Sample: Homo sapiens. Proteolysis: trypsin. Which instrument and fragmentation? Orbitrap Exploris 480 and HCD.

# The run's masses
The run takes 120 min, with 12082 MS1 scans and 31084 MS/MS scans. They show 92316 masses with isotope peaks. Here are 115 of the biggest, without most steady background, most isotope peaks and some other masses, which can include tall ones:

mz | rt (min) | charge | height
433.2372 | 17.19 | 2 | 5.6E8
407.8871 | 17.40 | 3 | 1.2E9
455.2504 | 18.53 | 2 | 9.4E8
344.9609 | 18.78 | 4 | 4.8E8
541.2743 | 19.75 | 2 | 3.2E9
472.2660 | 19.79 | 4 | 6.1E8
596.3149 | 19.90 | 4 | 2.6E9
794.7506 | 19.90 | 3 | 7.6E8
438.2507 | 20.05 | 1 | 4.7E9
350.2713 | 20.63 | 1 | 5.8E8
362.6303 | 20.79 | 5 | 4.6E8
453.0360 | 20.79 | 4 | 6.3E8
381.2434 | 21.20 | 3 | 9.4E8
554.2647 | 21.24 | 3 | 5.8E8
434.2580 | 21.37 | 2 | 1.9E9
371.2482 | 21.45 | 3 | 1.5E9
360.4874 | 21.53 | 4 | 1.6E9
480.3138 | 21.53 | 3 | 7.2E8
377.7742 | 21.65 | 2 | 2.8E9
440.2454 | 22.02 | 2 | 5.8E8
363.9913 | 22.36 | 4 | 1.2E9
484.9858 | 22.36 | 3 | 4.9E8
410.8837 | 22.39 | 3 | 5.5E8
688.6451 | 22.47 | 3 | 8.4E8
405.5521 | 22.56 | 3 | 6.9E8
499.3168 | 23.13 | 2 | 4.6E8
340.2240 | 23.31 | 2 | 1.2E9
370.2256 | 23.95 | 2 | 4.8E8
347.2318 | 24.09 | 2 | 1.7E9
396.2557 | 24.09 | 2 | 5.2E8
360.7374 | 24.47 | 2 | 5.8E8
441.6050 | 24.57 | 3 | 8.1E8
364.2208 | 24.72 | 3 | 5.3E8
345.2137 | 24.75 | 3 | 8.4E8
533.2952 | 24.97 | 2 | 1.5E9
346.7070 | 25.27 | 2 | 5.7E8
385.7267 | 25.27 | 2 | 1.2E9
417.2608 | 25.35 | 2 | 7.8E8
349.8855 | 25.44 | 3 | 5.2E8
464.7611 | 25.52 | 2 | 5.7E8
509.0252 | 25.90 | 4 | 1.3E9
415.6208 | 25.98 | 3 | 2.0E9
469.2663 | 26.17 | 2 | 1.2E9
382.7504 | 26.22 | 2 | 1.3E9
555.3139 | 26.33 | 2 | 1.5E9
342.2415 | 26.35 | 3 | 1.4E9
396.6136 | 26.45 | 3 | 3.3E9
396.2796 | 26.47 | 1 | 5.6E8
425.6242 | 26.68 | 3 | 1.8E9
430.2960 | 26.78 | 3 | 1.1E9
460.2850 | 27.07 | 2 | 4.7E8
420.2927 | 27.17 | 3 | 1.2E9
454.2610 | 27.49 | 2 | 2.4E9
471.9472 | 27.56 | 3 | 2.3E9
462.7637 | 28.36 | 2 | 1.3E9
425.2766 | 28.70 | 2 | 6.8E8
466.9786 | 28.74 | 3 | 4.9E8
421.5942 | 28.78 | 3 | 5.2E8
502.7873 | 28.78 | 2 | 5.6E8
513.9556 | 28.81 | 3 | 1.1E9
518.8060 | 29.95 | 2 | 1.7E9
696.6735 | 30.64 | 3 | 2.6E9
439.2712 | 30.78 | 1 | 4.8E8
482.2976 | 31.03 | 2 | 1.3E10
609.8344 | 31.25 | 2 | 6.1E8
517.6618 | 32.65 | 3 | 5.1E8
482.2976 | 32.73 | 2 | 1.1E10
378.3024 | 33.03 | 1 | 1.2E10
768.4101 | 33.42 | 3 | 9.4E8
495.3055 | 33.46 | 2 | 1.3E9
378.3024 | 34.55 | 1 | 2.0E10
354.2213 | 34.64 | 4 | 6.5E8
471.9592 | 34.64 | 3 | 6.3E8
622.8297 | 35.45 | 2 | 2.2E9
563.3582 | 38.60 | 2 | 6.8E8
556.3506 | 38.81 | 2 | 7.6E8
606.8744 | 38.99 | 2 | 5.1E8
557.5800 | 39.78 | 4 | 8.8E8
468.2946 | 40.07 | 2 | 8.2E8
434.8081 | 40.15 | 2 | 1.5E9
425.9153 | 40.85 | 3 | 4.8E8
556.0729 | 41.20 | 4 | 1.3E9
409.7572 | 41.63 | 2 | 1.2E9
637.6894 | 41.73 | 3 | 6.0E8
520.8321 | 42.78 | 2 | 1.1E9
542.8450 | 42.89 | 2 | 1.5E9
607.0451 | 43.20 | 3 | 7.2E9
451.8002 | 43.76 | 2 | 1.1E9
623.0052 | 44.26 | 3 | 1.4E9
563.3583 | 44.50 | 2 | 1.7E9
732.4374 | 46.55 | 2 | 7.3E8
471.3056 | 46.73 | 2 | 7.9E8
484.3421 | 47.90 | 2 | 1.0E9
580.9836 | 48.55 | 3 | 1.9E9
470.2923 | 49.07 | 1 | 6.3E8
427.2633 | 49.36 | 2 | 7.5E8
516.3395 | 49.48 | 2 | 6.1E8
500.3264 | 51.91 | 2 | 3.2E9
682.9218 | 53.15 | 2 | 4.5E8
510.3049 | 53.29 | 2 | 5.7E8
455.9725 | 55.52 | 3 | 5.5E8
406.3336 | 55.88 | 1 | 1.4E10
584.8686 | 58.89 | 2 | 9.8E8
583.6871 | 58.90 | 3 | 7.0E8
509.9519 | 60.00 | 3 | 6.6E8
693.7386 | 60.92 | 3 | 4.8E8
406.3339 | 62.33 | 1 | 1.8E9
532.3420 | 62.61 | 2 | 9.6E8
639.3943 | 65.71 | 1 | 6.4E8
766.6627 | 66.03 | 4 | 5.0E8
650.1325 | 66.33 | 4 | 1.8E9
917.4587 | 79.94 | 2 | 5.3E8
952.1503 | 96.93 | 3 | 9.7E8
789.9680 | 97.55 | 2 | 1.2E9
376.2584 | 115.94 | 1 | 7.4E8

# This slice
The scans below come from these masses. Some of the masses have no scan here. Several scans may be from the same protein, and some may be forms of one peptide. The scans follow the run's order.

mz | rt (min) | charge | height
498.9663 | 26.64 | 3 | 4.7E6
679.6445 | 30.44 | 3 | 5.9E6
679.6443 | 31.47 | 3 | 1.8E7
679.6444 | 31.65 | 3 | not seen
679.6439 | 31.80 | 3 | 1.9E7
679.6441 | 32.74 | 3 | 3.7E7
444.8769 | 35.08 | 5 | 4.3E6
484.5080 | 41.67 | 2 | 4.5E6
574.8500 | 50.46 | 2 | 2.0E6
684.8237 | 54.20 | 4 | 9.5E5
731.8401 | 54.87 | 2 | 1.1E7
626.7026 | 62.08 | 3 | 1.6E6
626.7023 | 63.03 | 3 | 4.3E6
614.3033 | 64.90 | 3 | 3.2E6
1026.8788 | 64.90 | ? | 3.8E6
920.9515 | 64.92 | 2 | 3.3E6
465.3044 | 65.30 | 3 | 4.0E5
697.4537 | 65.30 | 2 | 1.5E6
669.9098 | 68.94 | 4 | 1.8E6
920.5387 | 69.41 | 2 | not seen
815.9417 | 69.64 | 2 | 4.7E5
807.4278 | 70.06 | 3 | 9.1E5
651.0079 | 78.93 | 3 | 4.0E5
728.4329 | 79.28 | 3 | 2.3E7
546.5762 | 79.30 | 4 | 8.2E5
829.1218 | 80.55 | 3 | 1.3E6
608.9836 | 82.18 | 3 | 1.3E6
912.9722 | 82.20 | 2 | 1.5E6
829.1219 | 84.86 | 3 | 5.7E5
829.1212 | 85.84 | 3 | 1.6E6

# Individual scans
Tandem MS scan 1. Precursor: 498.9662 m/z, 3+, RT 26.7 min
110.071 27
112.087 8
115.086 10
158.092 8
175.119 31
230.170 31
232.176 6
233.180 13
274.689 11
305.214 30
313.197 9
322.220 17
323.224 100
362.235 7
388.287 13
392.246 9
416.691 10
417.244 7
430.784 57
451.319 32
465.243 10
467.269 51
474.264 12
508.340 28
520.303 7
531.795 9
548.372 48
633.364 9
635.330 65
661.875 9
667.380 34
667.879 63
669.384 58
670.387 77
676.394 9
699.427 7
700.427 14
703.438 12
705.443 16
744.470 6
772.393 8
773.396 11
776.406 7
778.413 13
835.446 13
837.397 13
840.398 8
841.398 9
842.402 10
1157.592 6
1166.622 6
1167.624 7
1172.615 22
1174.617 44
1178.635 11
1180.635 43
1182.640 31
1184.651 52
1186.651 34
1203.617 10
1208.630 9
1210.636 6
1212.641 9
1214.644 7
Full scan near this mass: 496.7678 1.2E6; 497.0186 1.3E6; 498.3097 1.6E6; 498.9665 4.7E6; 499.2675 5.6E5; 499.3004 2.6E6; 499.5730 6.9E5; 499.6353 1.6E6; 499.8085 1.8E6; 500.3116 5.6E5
Fragment assignments:
  451.32 y1 +K[+304.2071]
  548.37 y2 +P
  274.69 y2^2
  430.78 y5^2 +VGR
  392.25 b1 +[+304.2071]-S
  520.30 b2 +Q
  635.33 b3 +D
  474.26 b6^2 +VGR
  744.47 y4-NH3
  112.09 immonium R-NH3
  305.21 intact tag
Peptide: [+304.2071]-SQDVGRPK[+304.2071]
Confidence: 98%
From: Ubiquitin-like modifier-activating enzyme 7 (UBA7, P41226)

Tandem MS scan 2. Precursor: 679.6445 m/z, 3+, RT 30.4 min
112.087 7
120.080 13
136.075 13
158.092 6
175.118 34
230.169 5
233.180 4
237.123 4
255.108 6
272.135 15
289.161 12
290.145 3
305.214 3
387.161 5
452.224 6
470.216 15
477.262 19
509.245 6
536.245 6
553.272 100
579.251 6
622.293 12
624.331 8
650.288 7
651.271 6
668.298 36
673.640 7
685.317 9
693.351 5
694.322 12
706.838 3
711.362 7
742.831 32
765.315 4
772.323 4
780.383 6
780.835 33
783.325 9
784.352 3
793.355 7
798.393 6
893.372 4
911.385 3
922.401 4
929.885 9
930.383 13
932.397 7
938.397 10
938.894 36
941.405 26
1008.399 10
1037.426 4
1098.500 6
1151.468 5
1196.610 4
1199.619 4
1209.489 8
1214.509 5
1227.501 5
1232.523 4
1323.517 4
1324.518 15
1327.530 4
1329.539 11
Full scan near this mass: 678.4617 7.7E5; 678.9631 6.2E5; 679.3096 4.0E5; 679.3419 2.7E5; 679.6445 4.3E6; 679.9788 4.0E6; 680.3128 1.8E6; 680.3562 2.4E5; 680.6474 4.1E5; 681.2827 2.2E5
Fragment assignments:
  175.12 y1 +R
  289.16 y2 +N
  452.22 y3 +Y
  553.27 y4 +T
  668.30 y5 +N[+0.9840]
  783.33 y6 +D
  470.22 y7^2 +R
  780.84 y13^2
  477.26 b2 +[+304.2071]-GD
  624.33 b3 +F
  711.36 b4 +S
  798.39 b5 +S
  1098.50 b8 +ANN[+0.9840]
  685.32 b10^2 +RD
  742.83 b11^2 +N[+0.9840]
  793.36 b12^2 +T
  158.09 y1-NH3
  272.14 y2-NH3
  536.25 y4-NH3
  650.29 y5-H2O
  651.27 y5-NH3
  765.32 y6-H2O
  922.40 y7-NH3
  1037.43 y8-NH3
  1151.47 y9-NH3
  772.32 y13-NH3^2
  693.35 b4-H2O
  780.38 b5-H2O
  784.35 b12-H2O^2
  673.64 precursor-H2O^3
  387.16 internal-N[+0.9840]RD
  112.09 immonium R-NH3
  120.08 immonium F
  136.08 immonium Y
  305.21 intact tag
Peptide: [+304.2071]-GDFSSANN[+0.9840]RDN[+0.9840]TYNR
Confidence: 99%
From: Fibrinogen alpha chain (FGA, P02671)

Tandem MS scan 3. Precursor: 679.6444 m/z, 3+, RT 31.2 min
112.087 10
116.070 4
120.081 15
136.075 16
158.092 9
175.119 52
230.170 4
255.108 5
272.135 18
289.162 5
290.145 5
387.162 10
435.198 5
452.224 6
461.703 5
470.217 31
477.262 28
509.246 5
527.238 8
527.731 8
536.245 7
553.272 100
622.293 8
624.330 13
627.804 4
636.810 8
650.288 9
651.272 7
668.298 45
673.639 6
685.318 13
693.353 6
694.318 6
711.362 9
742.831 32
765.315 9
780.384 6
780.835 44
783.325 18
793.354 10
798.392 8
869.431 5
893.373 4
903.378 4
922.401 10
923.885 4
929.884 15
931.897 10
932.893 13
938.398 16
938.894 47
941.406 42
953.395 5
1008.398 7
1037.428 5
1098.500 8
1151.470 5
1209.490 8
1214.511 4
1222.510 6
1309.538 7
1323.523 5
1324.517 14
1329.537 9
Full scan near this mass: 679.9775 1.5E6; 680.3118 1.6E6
Same precursor as scan 2. Shared peaks include scan 2's y1, y2, y3, y4, y5, y6, y7^2 and y13^2.
Fragment assignments:
  175.12 y1 +R
  289.16 y2 +N
  452.22 y3 +Y
  553.27 y4 +T
  668.30 y5 +N[+0.9840]
  783.33 y6 +D
  470.22 y7^2 +R
  527.73 y8^2 +N[+0.9840]
  780.84 y13^2
  477.26 b2 +[+304.2071]-GD
  624.33 b3 +F
  711.36 b4 +S
  798.39 b5 +S
  869.43 b6 +A
  1098.50 b8 +NN[+0.9840]
  627.80 b9^2 +R
  685.32 b10^2 +D
  742.83 b11^2 +N[+0.9840]
  793.35 b12^2 +T
  158.09 y1-NH3
  272.14 y2-NH3
  435.20 y3-NH3
  536.25 y4-NH3
  650.29 y5-H2O
  651.27 y5-NH3
  765.32 y6-H2O
  922.40 y7-NH3
  461.70 y7-NH3^2
  1037.43 y8-NH3
  1151.47 y9-NH3
  1222.51 y10-NH3
  1309.54 y11-NH3
  693.35 b4-H2O
  780.38 b5-H2O
  673.64 precursor-H2O^3
  387.16 internal-N[+0.9840]RD
  112.09 immonium R-NH3
  120.08 immonium F
  136.08 immonium Y
Peptide: [+304.2071]-GDFSSANN[+0.9840]RDN[+0.9840]TYNR
Confidence: 98%
From: Fibrinogen alpha chain (FGA, P02671)

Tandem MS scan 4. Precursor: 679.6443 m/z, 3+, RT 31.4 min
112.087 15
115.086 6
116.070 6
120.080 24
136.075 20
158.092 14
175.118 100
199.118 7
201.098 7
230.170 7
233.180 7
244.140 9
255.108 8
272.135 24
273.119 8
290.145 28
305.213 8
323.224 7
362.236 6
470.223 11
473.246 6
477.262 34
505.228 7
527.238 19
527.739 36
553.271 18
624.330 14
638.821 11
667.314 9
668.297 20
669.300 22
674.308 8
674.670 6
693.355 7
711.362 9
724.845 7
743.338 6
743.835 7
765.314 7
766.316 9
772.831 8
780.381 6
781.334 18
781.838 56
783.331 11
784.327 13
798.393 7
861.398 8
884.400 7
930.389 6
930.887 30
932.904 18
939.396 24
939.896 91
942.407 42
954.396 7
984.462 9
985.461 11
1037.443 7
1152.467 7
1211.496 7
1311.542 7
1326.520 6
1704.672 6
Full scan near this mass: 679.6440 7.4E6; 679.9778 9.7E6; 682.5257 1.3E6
Same precursor as scan 3 and at about the same time. A modification may sit on another residue here, which would move the fragments between the two sites. Recurring here: scan 3's b2, b3, b4, b5, y1, y5 and y6.
Fragment assignments:
  175.12 y1 +R
  290.15 y2 +N[+0.9840]
  668.30 y5 +NTY
  783.33 y6 +D
  527.24 y8^2 +NR
  362.24 b1 +[+304.2071]-G
  477.26 b2 +D
  624.33 b3 +F
  711.36 b4 +S
  798.39 b5 +S
  984.46 b7 +AN[+0.9840]
  158.09 y1-NH3
  272.14 y2-H2O
  273.12 y2-NH3
  765.31 y6-H2O
  693.36 b4-H2O
  780.38 b5-H2O
  112.09 immonium R-NH3
  120.08 immonium F
  136.08 immonium Y
  305.21 intact tag
  985.46 b7 iso1
Peptide: [+304.2071]-GDFSSAN[+0.9840]NRDNTYN[+0.9840]R
Confidence: 50%
Other candidates: [+304.2071]-GDFSSAN[+0.9840]NRDN[+0.9840]TYNR (40%)
From: Fibrinogen alpha chain (FGA, P02671)

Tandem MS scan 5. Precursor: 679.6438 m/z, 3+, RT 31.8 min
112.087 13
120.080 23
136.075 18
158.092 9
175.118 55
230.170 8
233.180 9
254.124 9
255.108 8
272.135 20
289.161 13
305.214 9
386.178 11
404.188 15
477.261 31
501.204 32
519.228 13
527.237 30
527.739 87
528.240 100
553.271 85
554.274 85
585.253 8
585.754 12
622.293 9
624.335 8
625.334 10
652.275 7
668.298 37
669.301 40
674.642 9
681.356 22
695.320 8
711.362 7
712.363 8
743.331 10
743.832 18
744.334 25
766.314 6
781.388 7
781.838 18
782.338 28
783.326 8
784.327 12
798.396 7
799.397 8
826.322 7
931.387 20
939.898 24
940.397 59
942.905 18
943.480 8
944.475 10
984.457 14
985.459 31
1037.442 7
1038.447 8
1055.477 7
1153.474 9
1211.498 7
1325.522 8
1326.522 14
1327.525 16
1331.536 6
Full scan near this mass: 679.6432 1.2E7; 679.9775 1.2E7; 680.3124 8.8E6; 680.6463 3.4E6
The same precursor as scan 3. A modification may sit on another residue here, which would move the fragments between the two sites. Recurring here: that scan's b3, b4, b5, y1, y2, y4, y5 and y6.
Fragment assignments:
  175.12 y1 +R
  289.16 y2 +N
  553.27 y4 +TY
  668.30 y5 +N[+0.9840]
  783.33 y6 +D
  527.24 y8^2 +NR
  477.26 b2 +[+304.2071]-GD
  624.34 b3 +F
  711.36 b4 +S
  798.40 b5 +S
  984.46 b7 +AN[+0.9840]
  158.09 y1-NH3
  272.14 y2-NH3
  386.18 internal-N[+0.9840]NR
  501.20 internal-N[+0.9840]NRD
  112.09 immonium R-NH3
  120.08 immonium F
  136.08 immonium Y
  305.21 intact tag
Peptide: [+304.2071]-GDFSSAN[+0.9840]NRDN[+0.9840]TYNR
Confidence: 98%
From: Fibrinogen alpha chain (FGA, P02671)

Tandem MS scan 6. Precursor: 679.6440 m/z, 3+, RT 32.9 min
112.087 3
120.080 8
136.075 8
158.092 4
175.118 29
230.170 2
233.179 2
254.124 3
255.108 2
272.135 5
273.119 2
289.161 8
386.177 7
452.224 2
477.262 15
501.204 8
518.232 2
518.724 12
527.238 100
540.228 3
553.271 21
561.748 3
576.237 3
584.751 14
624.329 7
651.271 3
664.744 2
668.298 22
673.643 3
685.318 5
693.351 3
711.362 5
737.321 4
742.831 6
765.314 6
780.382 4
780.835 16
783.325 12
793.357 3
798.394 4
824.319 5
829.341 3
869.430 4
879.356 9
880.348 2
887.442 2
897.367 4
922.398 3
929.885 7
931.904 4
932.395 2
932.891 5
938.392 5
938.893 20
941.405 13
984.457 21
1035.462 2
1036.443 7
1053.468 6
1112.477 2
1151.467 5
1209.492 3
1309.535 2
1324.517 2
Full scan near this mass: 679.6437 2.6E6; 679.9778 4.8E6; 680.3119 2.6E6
Same precursor as scan 5. Recurring here: that scan's b5, b7, y1, y2, y4, y5, y6 and y8^2.
Fragment assignments:
  175.12 y1 +R
  289.16 y2 +N
  452.22 y3 +Y
  553.27 y4 +T
  668.30 y5 +N[+0.9840]
  783.33 y6 +D
  1053.47 y8 +NR
  527.24 y8^2
  584.75 y9^2 +N[+0.9840]
  780.84 y13^2
  477.26 b2 +[+304.2071]-GD
  624.33 b3 +F
  711.36 b4 +S
  798.39 b5 +S
  869.43 b6 +A
  984.46 b7 +N[+0.9840]
  685.32 b10^2 +NRD
  742.83 b11^2 +N[+0.9840]
  793.36 b12^2 +T
  931.90 b14^2 +YN
  158.09 y1-NH3
  272.14 y2-NH3
  651.27 y5-NH3
  765.31 y6-H2O
  922.40 y7-NH3
  1035.46 y8-H2O
  1036.44 y8-NH3
  518.23 y8-H2O^2
  518.72 y8-NH3^2
  1151.47 y9-NH3
  576.24 y9-NH3^2
  1309.54 y11-NH3
  829.34 y14-H2O^2
  693.35 b4-H2O
  780.38 b5-H2O
  673.64 precursor-H2O^3
  386.18 internal-N[+0.9840]NR
  501.20 internal-N[+0.9840]NRD
  112.09 immonium R-NH3
  120.08 immonium F
  136.08 immonium Y
Peptide: [+304.2071]-GDFSSAN[+0.9840]NRDN[+0.9840]TYNR
Confidence: 99%
From: Fibrinogen alpha chain (FGA, P02671)

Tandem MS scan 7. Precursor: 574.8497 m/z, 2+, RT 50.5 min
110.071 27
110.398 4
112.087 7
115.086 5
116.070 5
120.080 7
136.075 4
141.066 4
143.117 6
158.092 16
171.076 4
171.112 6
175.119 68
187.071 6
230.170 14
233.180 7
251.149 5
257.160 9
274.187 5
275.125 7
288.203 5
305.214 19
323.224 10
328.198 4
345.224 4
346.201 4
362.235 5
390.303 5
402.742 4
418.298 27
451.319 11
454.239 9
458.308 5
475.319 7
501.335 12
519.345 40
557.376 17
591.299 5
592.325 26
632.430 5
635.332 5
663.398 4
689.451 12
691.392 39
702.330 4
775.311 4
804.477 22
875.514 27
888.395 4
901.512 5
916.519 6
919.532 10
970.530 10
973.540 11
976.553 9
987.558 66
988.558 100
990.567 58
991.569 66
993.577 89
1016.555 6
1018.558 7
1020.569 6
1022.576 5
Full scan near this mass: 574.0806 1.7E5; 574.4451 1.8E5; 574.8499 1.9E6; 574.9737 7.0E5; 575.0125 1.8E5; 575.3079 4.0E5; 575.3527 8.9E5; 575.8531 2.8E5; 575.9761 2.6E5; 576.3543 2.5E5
Fragment assignments:
  175.12 y1 +R
  274.19 y2 +V
  345.22 y3 +A
  458.31 y4 +L
  557.38 y5 +V
  362.24 b1 +[+304.2071]-G
  592.33 b3 +TE
  691.39 b4 +V
  804.48 b5 +L
  875.51 b6 +A
  158.09 y1-NH3
  257.16 y2-NH3
  328.20 y3-NH3
  663.40 a4
  112.09 immonium R-NH3
  305.21 intact tag
Peptide: [+304.2071]-GTEVLAVR
Confidence: 99%
From: Nucleotide exchange factor SIL1 (SIL1, Q9H173)

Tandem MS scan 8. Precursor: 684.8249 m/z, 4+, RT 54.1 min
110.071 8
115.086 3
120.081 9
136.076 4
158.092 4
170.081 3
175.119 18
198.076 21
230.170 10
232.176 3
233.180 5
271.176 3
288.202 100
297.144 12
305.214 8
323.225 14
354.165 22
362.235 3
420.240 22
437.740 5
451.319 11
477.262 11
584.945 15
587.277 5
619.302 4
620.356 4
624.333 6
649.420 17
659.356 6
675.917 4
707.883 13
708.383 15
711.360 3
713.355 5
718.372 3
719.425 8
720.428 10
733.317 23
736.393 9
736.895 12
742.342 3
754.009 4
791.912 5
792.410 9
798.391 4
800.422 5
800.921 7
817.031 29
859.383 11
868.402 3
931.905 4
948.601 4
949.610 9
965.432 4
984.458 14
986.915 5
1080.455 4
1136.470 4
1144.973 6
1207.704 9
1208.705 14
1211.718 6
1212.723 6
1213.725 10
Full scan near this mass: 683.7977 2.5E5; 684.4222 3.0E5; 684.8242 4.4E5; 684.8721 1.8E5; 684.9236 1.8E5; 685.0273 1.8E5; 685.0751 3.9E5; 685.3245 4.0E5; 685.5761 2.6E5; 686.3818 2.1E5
Against scan 2, this peptide measures about 699.36 Da heavier. Shared peaks include that scan's b2, b3, b4, b5 and y1.
Fragment assignments:
  175.12 y1 +R
  288.20 y2 +L
  619.30 y5 +SED
  718.37 y6 +V
  437.74 y7^2 +R
  584.95 y14^3
  754.01 y19^3
  362.24 b1 +[+304.2071]-G
  477.26 b2 +D
  624.33 b3 +F
  711.36 b4 +S
  798.39 b5 +S
  984.46 b7 +AN[+0.9840]
  742.34 b11^2
  931.91 b14^2 +TYN[+0.9840]
  817.03 b19^3
  158.09 y1-NH3
  271.18 y2-NH3
  868.40 y14-NH3^2
  120.08 immonium F
  136.08 immonium Y
  305.21 intact tag
Peptide: [+304.2071]-GDFSSAN[+0.9840]NRDNTYN[+0.9840]RVSEDLR
Confidence: 85%
Other candidates: something unlisted (15%)
From: Fibrinogen alpha chain (FGA, P02671)

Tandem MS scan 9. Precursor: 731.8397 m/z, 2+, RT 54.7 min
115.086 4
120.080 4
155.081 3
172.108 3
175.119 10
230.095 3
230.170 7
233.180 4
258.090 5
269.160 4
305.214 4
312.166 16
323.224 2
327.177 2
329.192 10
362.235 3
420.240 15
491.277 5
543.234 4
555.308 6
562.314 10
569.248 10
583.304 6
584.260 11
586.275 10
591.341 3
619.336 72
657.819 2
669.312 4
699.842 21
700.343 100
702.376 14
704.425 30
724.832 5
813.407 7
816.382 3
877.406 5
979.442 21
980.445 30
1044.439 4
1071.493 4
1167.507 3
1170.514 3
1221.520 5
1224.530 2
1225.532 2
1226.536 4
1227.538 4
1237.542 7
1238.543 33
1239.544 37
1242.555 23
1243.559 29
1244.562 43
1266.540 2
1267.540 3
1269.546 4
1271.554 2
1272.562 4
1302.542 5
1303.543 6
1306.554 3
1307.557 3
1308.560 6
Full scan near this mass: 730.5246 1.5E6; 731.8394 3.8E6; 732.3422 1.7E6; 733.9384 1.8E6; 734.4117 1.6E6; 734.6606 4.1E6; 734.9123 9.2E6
Fragment assignments:
  175.12 y1 +R
  329.19 y3 +PG
  586.28 y5 +PC[+57.0215]
  420.24 b1 +[+304.2071]-D
  583.30 b2 +Y
  877.41 b4 +FM[+15.9949]
  312.17 y3-NH3
  569.25 y5-NH3
  669.31 y6-CH4SO
  816.38 y7-CH4SO
  979.44 y8-CH4SO
  813.41 b4-CH4SO
  555.31 a2
  702.38 a3
  699.84 precursor-CH4SO^2
  120.08 immonium F
  305.21 intact tag
Peptide: [+304.2071]-DYFM[+15.9949]PC[+57.0215]PGR
Confidence: 90%
From: Hemopexin (HPX, P02790)

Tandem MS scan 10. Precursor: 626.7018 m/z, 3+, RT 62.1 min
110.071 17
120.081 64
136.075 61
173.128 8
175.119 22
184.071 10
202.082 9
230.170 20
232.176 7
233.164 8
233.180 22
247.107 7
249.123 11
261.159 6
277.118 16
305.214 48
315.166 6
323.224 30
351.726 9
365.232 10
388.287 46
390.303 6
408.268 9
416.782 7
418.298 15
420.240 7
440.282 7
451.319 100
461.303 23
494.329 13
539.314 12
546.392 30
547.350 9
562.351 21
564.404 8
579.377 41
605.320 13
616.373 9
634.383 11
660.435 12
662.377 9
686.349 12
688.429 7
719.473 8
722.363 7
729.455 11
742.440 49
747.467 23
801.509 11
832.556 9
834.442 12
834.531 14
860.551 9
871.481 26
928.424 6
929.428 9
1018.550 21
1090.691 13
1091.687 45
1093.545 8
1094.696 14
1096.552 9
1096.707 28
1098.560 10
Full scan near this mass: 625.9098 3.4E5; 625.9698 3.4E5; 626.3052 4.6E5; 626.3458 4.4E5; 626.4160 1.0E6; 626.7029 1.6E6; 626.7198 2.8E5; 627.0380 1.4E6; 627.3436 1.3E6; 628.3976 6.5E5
Fragment assignments:
  451.32 y1 +K[+304.2071]
  579.38 y2 +Q
  742.44 y3 +Y
  871.48 y4 +E
  1018.55 y5 +F
  546.39 b2 +LK[+304.2071]
  660.44 b3 +N
  747.47 b4 +S
  860.55 b5 +L
  562.35 y2-NH3
  729.46 b4-H2O
  365.23 b4-H2O^2
  719.47 a4
  832.56 a5
  184.07 internal-NS-H2O
  202.08 internal-NS
  233.16 internal-LF-CO
  249.12 internal-FE-CO
  261.16 internal-LF
  277.12 internal-FE
  315.17 internal-NSL
  547.35 internal-K[+304.2071]N
  616.37 internal-K[+304.2071]NS-H2O
  634.38 internal-K[+304.2071]NS
  120.08 immonium F
  136.08 immonium Y
  305.21 intact tag
Peptide: LK[+304.2071]NSLFEYQK[+304.2071]
Confidence: 99%
From: Fibrinogen alpha chain (FGA, P02671)

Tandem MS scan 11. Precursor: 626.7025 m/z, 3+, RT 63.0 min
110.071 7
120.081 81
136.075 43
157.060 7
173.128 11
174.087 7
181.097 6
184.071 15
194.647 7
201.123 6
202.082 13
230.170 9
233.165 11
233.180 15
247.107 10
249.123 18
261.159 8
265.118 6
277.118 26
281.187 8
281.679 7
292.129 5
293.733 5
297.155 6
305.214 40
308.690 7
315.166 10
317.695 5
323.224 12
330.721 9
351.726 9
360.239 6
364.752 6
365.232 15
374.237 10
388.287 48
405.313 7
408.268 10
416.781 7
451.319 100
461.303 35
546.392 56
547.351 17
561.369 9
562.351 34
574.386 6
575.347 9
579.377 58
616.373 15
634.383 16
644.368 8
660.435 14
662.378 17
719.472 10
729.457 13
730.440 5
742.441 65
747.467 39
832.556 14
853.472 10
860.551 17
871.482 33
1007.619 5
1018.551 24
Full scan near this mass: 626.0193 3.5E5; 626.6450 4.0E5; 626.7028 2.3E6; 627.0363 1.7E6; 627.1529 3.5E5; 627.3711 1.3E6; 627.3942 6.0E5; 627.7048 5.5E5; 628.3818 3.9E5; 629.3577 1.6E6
The same precursor as scan 10. Shared peaks include that scan's b3, b4, b5, y1, y2, y3, y4 and y5.
Fragment assignments:
  451.32 y1 +K[+304.2071]
  579.38 y2 +Q
  742.44 y3 +Y
  871.48 y4 +E
  1018.55 y5 +F
  546.39 b2 +LK[+304.2071]
  660.44 b3 +N
  330.72 b3^2
  747.47 b4 +S
  374.24 b4^2
  860.55 b5 +L
  1007.62 b6 +F
  561.37 y2-H2O
  562.35 y2-NH3
  281.68 y2-NH3^2
  853.47 y4-H2O
  729.46 b4-H2O
  730.44 b4-NH3
  365.23 b4-H2O^2
  719.47 a4
  832.56 a5
  173.13 internal-SL-CO
  174.09 internal-NS-CO
  184.07 internal-NS-H2O
  201.12 internal-SL
  202.08 internal-NS
  233.17 internal-LF-CO
  249.12 internal-FE-CO
  261.16 internal-LF
  277.12 internal-FE
  292.13 internal-YQ
  297.16 internal-NSL-H2O
  315.17 internal-NSL
  547.35 internal-K[+304.2071]N
  616.37 internal-K[+304.2071]NS-H2O
  634.38 internal-K[+304.2071]NS
  120.08 immonium F
  136.08 immonium Y
  305.21 intact tag
Peptide: LK[+304.2071]NSLFEYQK[+304.2071]
Confidence: 99%
From: Fibrinogen alpha chain (FGA, P02671)

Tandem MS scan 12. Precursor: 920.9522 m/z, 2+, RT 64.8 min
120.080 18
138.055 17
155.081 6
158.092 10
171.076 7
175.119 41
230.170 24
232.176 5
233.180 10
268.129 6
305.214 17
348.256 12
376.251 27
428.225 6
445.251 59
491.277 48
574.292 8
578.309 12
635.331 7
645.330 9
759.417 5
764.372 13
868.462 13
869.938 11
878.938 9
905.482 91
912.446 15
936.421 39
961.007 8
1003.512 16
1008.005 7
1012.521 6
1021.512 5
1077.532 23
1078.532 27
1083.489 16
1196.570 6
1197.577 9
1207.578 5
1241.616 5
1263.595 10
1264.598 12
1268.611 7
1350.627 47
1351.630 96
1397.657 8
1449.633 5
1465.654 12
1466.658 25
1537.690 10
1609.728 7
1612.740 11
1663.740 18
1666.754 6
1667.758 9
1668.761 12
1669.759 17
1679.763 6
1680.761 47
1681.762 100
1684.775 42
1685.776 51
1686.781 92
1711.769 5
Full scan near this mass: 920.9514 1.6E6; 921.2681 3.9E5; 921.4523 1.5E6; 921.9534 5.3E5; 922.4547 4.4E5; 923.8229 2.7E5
Fragment assignments:
  175.12 y1 +R
  445.25 y5
  574.29 y6 +E
  645.33 y7 +A
  905.48 y9 +FL
  1077.53 y11 +GD
  1263.60 y13 +GE
  1350.63 y14 +S
  1465.65 y15 +D
  376.25 b1 +[+304.2071]-A
  491.28 b2 +D
  578.31 b3 +S
  635.33 b4 +G
  764.37 b5 +E
  936.42 b7 +GD
  1083.49 b8 +F
  1196.57 b9 +L
  158.09 y1-NH3
  428.23 y5-NH3
  348.26 a1
  912.45 precursor-NH3^2
  120.08 immonium F
  305.21 intact tag
  1078.53 y11 iso1
  1264.60 y13 iso1
Peptide: [+304.2071]-ADSGEGDFLAEGGGVR
Confidence: 99%
From: Fibrinogen alpha chain (FGA, P02671)

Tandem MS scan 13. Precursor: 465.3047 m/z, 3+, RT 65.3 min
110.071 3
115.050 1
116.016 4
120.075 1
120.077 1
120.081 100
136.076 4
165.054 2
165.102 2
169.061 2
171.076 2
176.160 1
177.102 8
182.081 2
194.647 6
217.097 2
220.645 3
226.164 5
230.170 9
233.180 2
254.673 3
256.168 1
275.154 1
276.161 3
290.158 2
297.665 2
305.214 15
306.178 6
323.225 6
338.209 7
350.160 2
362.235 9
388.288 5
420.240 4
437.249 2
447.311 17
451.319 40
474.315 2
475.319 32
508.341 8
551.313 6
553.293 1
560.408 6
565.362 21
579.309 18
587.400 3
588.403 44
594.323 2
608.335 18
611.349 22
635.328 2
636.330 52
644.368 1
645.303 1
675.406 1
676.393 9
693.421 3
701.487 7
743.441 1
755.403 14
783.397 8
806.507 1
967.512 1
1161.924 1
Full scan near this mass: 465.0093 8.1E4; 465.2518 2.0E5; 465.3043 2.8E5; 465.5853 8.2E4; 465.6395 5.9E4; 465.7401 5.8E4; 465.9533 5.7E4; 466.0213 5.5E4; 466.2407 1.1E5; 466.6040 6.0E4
Fragment assignments:
  451.32 y1 +K[+304.2071]
  226.16 y1^2
  508.34 y2 +G
  254.67 y2^2
  565.36 y3 +G
  693.42 y4 +Q
  806.51 y5 +I
  362.24 b1 +[+304.2071]-G
  475.32 b2 +I
  588.40 b3 +I
  701.49 b4 +I
  675.41 y4-H2O
  676.39 y4-NH3
  560.41 a3
  305.21 intact tag
Peptide: [+304.2071]-GIIIQGGK[+304.2071]
Confidence: 99%
From: Neuropilin-1 (NRP1, O14786)

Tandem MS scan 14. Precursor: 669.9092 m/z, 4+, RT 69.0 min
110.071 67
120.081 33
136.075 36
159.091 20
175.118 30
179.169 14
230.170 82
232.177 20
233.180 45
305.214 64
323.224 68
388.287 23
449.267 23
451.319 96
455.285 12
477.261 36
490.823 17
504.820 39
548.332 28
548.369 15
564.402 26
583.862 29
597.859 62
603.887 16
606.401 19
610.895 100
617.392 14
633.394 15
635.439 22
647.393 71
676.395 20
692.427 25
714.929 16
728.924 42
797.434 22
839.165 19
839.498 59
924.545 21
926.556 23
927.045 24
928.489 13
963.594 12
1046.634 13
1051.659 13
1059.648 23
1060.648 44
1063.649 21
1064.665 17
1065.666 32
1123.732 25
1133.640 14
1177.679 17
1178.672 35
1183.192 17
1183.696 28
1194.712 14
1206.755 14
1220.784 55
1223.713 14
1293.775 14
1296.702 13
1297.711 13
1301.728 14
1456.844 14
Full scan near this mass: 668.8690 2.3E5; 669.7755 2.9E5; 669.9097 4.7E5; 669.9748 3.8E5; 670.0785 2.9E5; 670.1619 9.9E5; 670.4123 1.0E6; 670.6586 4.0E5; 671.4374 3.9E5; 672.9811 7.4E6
Fragment assignments:
  451.32 y1 +K[+304.2071]
  1123.73 y4 +PE[+14.0157]K[+304.2071]
  1220.78 y5 +P
  610.90 y5^2
  692.43 y6^2 +Y
  477.26 b2 +[+304.2071]-GD
  455.29 b3^2 +K[+304.2071]
  504.82 b4^2 +V
  1194.71 b5 +W
  597.86 b5^2
  1293.78 b6 +V
  647.39 b6^2
  1456.84 b7 +Y
  728.92 b7^2
  1177.68 b5-NH3
  449.27 a2
  136.08 immonium Y
  159.09 immonium W
  305.21 intact tag
Peptide: [+304.2071]-GDK[+304.2071]VWVYPPE[+14.0157]K[+304.2071]K[+304.2071]
Confidence: 90%
From: Hemopexin (HPX, P02790)

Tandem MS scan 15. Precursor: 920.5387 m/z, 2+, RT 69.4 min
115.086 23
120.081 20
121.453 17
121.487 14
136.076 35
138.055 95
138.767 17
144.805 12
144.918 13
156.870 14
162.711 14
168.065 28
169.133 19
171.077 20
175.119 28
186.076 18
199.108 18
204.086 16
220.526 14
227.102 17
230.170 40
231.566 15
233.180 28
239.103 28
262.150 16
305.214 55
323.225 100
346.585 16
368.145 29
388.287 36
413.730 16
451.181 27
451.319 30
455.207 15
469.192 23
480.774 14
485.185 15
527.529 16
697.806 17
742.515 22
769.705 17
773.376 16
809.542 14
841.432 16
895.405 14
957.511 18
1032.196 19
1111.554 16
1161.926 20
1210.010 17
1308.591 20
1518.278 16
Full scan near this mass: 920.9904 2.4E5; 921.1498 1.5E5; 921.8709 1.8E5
Fragment assignments: -
Peptide: not identified

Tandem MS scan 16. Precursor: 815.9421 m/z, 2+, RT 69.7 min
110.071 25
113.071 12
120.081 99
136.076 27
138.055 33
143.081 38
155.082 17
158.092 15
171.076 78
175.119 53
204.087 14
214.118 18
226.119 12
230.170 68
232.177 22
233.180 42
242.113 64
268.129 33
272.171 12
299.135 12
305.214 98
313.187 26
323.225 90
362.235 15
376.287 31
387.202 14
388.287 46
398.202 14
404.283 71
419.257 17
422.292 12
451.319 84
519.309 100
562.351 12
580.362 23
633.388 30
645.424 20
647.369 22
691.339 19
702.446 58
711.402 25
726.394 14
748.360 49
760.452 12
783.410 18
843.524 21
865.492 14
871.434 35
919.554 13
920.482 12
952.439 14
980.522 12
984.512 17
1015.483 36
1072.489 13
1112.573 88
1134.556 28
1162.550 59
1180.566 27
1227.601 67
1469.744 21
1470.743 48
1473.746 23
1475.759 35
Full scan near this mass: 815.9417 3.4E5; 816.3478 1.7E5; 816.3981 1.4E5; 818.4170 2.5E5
Fragment assignments:
  451.32 y1 +K[+304.2071]
  580.36 y2 +E
  711.40 y3 +M
  871.43 y4 +C[+57.0215]
  984.51 y5 +L
  1112.57 y7 +GA
  1227.60 y8 +D
  404.28 b1 +[+304.2071]-V
  519.31 b2 +D
  647.37 b4 +GA
  760.45 b5 +L
  920.48 b6 +C[+57.0215]
  1180.57 b8 +ME
  562.35 y2-H2O
  1162.55 b8-H2O
  376.29 a1
  305.21 intact tag
Peptide: [+304.2071]-VDGALC[+57.0215]MEK[+304.2071]
Confidence: 99%
From: Hemopexin (HPX, P02790)

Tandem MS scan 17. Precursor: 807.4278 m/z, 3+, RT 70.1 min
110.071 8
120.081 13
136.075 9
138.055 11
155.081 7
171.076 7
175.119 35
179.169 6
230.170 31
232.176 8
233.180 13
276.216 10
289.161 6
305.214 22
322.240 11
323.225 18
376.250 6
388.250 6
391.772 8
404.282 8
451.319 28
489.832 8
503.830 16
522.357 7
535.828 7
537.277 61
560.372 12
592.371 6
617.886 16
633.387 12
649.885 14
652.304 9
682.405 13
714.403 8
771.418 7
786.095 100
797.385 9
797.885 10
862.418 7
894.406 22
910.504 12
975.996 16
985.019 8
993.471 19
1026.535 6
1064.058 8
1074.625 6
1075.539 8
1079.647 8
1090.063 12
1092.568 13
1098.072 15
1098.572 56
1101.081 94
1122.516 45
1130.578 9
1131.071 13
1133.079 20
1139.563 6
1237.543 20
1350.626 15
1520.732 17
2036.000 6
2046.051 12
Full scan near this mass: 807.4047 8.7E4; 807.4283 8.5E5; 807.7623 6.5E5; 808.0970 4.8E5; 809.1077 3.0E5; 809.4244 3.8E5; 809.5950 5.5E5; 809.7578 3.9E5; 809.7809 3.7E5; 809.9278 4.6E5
Fragment assignments:
  175.12 y1 +R
  289.16 y2 +N
  537.28 y4 +FT
  652.30 y5 +D
  894.41 y7 +NQ
  993.47 y8 +V
  1122.52 y9 +E
  1237.54 y10 +D
  1350.63 y11 +I
  1520.73 y13 +GL
  535.83 b4^2
  592.37 b5^2 +I
  649.89 b6^2 +D
  714.40 b7^2 +E
  120.08 immonium F
  305.21 intact tag
Peptide: [+304.2071]-M[+31.9898]K[+304.2071]GLIDEVNQDFTNR
Confidence: 90%
From: Fibrinogen alpha chain (FGA, P02671)

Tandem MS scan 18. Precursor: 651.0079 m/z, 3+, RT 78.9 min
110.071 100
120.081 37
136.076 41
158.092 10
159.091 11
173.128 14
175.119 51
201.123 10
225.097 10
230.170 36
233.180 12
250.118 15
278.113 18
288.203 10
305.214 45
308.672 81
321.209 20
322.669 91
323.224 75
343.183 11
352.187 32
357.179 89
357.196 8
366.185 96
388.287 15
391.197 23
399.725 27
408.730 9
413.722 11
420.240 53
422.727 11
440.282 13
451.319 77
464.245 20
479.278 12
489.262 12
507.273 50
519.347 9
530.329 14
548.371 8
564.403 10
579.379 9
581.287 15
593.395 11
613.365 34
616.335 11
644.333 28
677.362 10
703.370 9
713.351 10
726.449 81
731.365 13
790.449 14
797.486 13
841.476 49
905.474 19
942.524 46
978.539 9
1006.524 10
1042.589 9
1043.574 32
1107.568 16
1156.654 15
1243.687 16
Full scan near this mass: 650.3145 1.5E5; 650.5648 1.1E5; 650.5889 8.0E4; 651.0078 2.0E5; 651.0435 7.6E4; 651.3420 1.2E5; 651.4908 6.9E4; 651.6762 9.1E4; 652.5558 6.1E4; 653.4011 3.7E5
Fragment assignments:
  175.12 y1 +R
  288.20 y2 +L
  530.33 y4 +EI
  677.36 y5 +M[+15.9949]
  790.45 y6 +I
  905.47 y7 +N[+0.9840]
  1006.52 y8 +T
  1107.57 y9 +T
  420.24 b1 +[+304.2071]-D
  507.27 b2 +S
  644.33 b3 +H
  322.67 b3^2
  731.37 b4 +S
  366.19 b4^2
  422.73 b5^2 +L
  581.29 b8^2 +TTN[+0.9840]
  158.09 y1-NH3
  613.37 y5-CH4SO
  726.45 y6-CH4SO
  841.48 y7-CH4SO
  942.52 y8-CH4SO
  1043.57 y9-CH4SO
  1156.65 y10-CH4SO
  1243.69 y11-CH4SO
  489.26 b2-H2O
  713.35 b4-H2O
  357.18 b4-H2O^2
  413.72 b5-H2O^2
  464.25 b6-H2O^2
  479.28 a2
  616.34 a3
  703.37 a4
  173.13 internal-SL-CO
  201.12 internal-SL
  225.10 internal-SH
  110.07 immonium H
  305.21 intact tag
Peptide: [+304.2071]-DSHSLTTN[+0.9840]IM[+15.9949]EILR
Confidence: 99%
From: Fibrinogen alpha chain (FGA, P02671)

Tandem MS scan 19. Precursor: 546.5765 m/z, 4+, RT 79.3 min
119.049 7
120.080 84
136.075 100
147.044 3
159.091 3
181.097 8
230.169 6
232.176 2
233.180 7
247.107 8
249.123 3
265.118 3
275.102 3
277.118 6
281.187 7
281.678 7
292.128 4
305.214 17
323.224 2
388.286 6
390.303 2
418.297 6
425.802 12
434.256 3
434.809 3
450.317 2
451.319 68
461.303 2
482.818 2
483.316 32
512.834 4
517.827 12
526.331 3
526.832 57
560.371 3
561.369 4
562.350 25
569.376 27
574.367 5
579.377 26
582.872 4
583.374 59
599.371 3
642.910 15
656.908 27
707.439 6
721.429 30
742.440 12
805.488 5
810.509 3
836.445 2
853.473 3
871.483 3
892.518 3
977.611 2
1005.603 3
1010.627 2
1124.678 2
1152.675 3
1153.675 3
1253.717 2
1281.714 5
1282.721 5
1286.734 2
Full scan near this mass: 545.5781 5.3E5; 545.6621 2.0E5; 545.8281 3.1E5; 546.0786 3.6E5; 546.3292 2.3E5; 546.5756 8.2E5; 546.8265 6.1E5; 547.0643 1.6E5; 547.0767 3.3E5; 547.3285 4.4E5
Against scan 11, the neutral mass is about 305.19 Da heavier. The peaks in common include scan 11's y1, y2, y3 and y4. Moved by the same mass, divided by the ion's charge: that scan's b3^2 to 483.32, b4^2 to 526.83.
Fragment assignments:
  451.32 y1 +K[+304.2071]
  579.38 y2 +Q
  742.44 y3 +Y
  871.48 y4 +E
  418.30 b1 +[+304.2071]-L
  425.80 b2^2 +K[+304.2071]
  483.32 b3^2 +N[+0.9840]
  526.83 b4^2 +S
  583.37 b5^2 +L
  656.91 b6^2 +F
  721.43 b7^2 +E
  561.37 y2-H2O
  562.35 y2-NH3
  281.68 y2-NH3^2
  853.47 y4-H2O
  517.83 b4-H2O^2
  574.37 b5-H2O^2
  390.30 a1
  249.12 internal-FE-CO
  277.12 internal-FE
  292.13 internal-YQ
  120.08 immonium F
  136.08 immonium Y
  305.21 intact tag
Peptide: [+304.2071]-LK[+304.2071]N[+0.9840]SLFEYQK[+304.2071]
Confidence: 98%
From: Fibrinogen alpha chain (FGA, P02671)

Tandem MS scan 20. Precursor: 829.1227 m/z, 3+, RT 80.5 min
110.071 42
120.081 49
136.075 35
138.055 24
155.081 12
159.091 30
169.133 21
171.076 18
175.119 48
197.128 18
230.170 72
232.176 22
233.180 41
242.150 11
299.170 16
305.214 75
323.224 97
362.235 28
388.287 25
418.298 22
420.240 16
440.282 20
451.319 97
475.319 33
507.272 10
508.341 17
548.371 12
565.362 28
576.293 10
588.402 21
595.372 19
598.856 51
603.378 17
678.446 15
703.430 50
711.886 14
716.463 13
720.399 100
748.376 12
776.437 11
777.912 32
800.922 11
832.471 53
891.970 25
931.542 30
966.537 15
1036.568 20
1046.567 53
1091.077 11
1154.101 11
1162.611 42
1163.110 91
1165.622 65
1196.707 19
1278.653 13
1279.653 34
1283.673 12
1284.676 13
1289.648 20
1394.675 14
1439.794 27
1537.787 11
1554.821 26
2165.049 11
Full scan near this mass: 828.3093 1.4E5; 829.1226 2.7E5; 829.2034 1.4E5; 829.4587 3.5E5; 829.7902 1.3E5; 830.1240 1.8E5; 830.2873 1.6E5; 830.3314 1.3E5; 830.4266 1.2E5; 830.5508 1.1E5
Fragment assignments:
  451.32 y1 +K[+304.2071]
  565.36 y2 +N
  678.45 y3 +I
  1196.71 y7
  598.86 y7^2
  1439.79 y9 +QD
  720.40 y9^2
  1554.82 y10 +N[+0.9840]
  777.91 y10^2
  891.97 y12^2 +EV
  362.24 b1 +[+304.2071]-G
  475.32 b2 +L
  588.40 b3 +I
  703.43 b4 +D
  832.47 b5 +E
  931.54 b6 +V
  1046.57 b7 +N[+0.9840]
  1289.65 b9 +QD
  711.89 y9-NH3^2
  120.08 immonium F
  305.21 intact tag
Peptide: [+304.2071]-GLIDEVN[+0.9840]QDFTNRINK[+304.2071]
Confidence: 99%
From: Fibrinogen alpha chain (FGA, P02671)

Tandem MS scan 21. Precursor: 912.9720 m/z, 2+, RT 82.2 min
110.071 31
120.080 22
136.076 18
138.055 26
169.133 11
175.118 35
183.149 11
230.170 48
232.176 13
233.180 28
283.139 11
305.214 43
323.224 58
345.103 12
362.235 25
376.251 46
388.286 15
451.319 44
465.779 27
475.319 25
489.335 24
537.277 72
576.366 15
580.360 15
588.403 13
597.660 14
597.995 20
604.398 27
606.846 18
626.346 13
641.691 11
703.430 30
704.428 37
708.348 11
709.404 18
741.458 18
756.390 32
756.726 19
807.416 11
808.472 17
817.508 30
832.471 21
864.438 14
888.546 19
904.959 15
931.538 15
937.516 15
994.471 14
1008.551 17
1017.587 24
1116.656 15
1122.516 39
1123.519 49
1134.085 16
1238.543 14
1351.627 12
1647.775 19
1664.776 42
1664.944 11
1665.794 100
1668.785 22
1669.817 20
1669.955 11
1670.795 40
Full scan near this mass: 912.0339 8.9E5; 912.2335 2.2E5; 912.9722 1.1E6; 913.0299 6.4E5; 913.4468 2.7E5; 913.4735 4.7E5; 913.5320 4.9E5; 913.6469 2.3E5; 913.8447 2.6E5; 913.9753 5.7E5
Compared with scan 17, this peptide measures about 595.33 Da lighter. Recurring here: that scan's y1, y4 and y9.
Fragment assignments:
  175.12 y1 +R
  537.28 y4 +FTN
  1122.52 y9
  362.24 b1 +[+304.2071]-G
  475.32 b2 +L
  588.40 b3 +I
  703.43 b4 +D
  832.47 b5 +E
  931.54 b6 +V
  120.08 immonium F
  305.21 intact tag
  1123.52 y9 iso1
Peptide: [+304.2071]-GLIDEVNQDFTNR
Confidence: 99%
From: Fibrinogen alpha chain (FGA, P02671)

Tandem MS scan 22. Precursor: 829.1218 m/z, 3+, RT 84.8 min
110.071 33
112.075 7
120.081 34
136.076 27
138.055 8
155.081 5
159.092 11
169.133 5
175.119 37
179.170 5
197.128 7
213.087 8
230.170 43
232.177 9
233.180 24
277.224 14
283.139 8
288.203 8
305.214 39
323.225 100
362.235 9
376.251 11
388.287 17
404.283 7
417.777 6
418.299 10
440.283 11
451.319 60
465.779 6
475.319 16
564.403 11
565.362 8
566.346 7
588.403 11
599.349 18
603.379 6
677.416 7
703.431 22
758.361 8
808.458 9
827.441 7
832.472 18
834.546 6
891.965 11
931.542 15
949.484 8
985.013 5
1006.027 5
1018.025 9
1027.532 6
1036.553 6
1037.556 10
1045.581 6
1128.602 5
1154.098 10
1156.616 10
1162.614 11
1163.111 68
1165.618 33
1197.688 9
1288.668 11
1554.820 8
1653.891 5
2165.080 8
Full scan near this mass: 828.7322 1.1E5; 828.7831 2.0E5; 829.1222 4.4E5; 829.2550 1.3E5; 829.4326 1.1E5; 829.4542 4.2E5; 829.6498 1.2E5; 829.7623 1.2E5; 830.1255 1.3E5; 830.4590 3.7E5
Same precursor as scan 20, but 4 min later. A modification may sit on another residue here, which would move the fragments between the two sites. Recurring here: scan 20's b3, b4, b5, b6, y1, y2, y10 and y12^2.
Fragment assignments:
  451.32 y1 +K[+304.2071]
  565.36 y2 +N
  834.55 y4 +RI
  417.78 y4^2
  1197.69 y7 +FTN[+0.9840]
  599.35 y7^2
  1554.82 y10 +NQD
  1653.89 y11 +V
  827.44 y11^2
  891.97 y12^2 +E
  949.48 y13^2 +D
  1006.03 y14^2 +I
  362.24 b1 +[+304.2071]-G
  475.32 b2 +L
  588.40 b3 +I
  703.43 b4 +D
  832.47 b5 +E
  931.54 b6 +V
  1045.58 b7 +N
  1288.67 b9 +QD
  1018.03 b15^2
  1156.62 b8-NH3
  120.08 immonium F
  305.21 intact tag
Peptide: [+304.2071]-GLIDEVNQDFTN[+0.9840]RINK[+304.2071]
Confidence: 95%
From: Fibrinogen alpha chain (FGA, P02671)

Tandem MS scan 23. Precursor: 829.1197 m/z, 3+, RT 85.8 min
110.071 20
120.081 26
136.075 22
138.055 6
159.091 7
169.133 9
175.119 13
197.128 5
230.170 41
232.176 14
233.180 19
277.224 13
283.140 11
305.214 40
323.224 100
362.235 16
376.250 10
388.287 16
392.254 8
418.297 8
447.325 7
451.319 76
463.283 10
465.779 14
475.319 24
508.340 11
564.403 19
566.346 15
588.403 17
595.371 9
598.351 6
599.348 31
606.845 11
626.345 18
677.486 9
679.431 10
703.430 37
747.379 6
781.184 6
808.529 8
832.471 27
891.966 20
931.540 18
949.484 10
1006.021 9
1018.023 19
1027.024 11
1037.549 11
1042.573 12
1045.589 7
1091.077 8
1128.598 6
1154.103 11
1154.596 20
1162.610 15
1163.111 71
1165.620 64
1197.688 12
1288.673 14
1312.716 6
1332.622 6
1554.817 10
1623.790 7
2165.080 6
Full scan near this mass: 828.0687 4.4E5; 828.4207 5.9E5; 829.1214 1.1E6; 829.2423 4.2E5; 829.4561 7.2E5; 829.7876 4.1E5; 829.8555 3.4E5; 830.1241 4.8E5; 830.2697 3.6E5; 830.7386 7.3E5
Same precursor as scan 22. A modification may sit on another residue here, which would move the fragments between the two sites. Shared peaks include that scan's b15^2, y1, y7, y7^2, y10, y12^2, y13^2 and y14^2.
Fragment assignments:
  451.32 y1 +K[+304.2071]
  566.35 y2 +N[+0.9840]
  679.43 y3 +I
  1197.69 y7
  599.35 y7^2
  1312.72 y8 +D
  1554.82 y10 +NQ
  891.97 y12^2 +EV
  949.48 y13^2 +D
  1006.02 y14^2 +I
  362.24 b1 +[+304.2071]-G
  475.32 b2 +L
  588.40 b3 +I
  703.43 b4 +D
  832.47 b5 +E
  931.54 b6 +V
  1045.59 b7 +N
  1288.67 b9 +QD
  1018.02 b15^2
  447.33 a2
  120.08 immonium F
  305.21 intact tag
Peptide: [+304.2071]-GLIDEVNQDFTNRIN[+0.9840]K[+304.2071]
Confidence: 99%
From: Fibrinogen alpha chain (FGA, P02671)

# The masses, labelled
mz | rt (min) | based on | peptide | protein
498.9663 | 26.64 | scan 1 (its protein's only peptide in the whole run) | [+304.2071]-SQDVGRPK[+304.2071] | UBA7 (rests on one peptide)
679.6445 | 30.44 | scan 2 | [+304.2071]-GDFSSANN[+0.9840]RDN[+0.9840]TYNR | FGA
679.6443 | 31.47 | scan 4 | [+304.2071]-GDFSSAN[+0.9840]NRDNTYN[+0.9840]R (site uncertain) | FGA
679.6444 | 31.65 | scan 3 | [+304.2071]-GDFSSANN[+0.9840]RDN[+0.9840]TYNR | FGA
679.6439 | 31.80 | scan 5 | [+304.2071]-GDFSSAN[+0.9840]NRDN[+0.9840]TYNR | FGA
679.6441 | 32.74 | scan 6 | [+304.2071]-GDFSSAN[+0.9840]NRDN[+0.9840]TYNR | FGA
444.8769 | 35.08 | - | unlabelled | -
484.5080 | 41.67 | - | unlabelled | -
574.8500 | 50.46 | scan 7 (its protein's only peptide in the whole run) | [+304.2071]-GTEVLAVR | SIL1 (rests on one peptide)
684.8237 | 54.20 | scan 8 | [+304.2071]-GDFSSAN[+0.9840]NRDNTYN[+0.9840]RVSEDLR | FGA
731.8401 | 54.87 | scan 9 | [+304.2071]-DYFM[+15.9949]PC[+57.0215]PGR | HPX
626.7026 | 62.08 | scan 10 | LK[+304.2071]NSLFEYQK[+304.2071] | FGA
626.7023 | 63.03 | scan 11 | LK[+304.2071]NSLFEYQK[+304.2071] | FGA
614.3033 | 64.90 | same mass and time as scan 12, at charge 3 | [+304.2071]-ADSGEGDFLAEGGGVR | FGA
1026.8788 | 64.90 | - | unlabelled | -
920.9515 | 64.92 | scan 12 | [+304.2071]-ADSGEGDFLAEGGGVR | FGA
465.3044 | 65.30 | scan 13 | [+304.2071]-GIIIQGGK[+304.2071] | NRP1
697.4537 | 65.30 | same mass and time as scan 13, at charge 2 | [+304.2071]-GIIIQGGK[+304.2071] | NRP1
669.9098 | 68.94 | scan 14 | [+304.2071]-GDK[+304.2071]VWVYPPE[+14.0157]K[+304.2071]K[+304.2071] | HPX
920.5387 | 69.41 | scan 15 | unlabelled | -
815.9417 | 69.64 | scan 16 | [+304.2071]-VDGALC[+57.0215]MEK[+304.2071] | HPX
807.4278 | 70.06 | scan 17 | [+304.2071]-M[+31.9898]K[+304.2071]GLIDEVNQDFTNR | FGA
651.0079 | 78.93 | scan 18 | [+304.2071]-DSHSLTTN[+0.9840]IM[+15.9949]EILR | FGA
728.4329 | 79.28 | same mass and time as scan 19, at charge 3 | [+304.2071]-LK[+304.2071]N[+0.9840]SLFEYQK[+304.2071] | FGA
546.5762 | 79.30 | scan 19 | [+304.2071]-LK[+304.2071]N[+0.9840]SLFEYQK[+304.2071] | FGA
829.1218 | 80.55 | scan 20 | [+304.2071]-GLIDEVN[+0.9840]QDFTNRINK[+304.2071] | FGA
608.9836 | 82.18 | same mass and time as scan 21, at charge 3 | [+304.2071]-GLIDEVNQDFTNR | FGA
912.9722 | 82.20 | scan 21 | [+304.2071]-GLIDEVNQDFTNR | FGA
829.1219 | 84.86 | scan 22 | [+304.2071]-GLIDEVNQDFTN[+0.9840]RINK[+304.2071] | FGA
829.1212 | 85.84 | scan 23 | [+304.2071]-GLIDEVNQDFTNRIN[+0.9840]K[+304.2071] | FGA

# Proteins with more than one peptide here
- Scans 2, 3, 4, 5, 6, 8, 10, 11, 12, 17, 18, 19, 20, 21, 22 and 23: 8 peptides of Fibrinogen alpha chain (FGA, P02671). These scans cover residues 20-35, 70-97 and 101-135 of its 866 residues.
- Scans 9, 14 and 16: 3 peptides of Hemopexin (HPX, P02790). These scans cover residues 113-124, 226-234 and 403-411 of its 462 residues.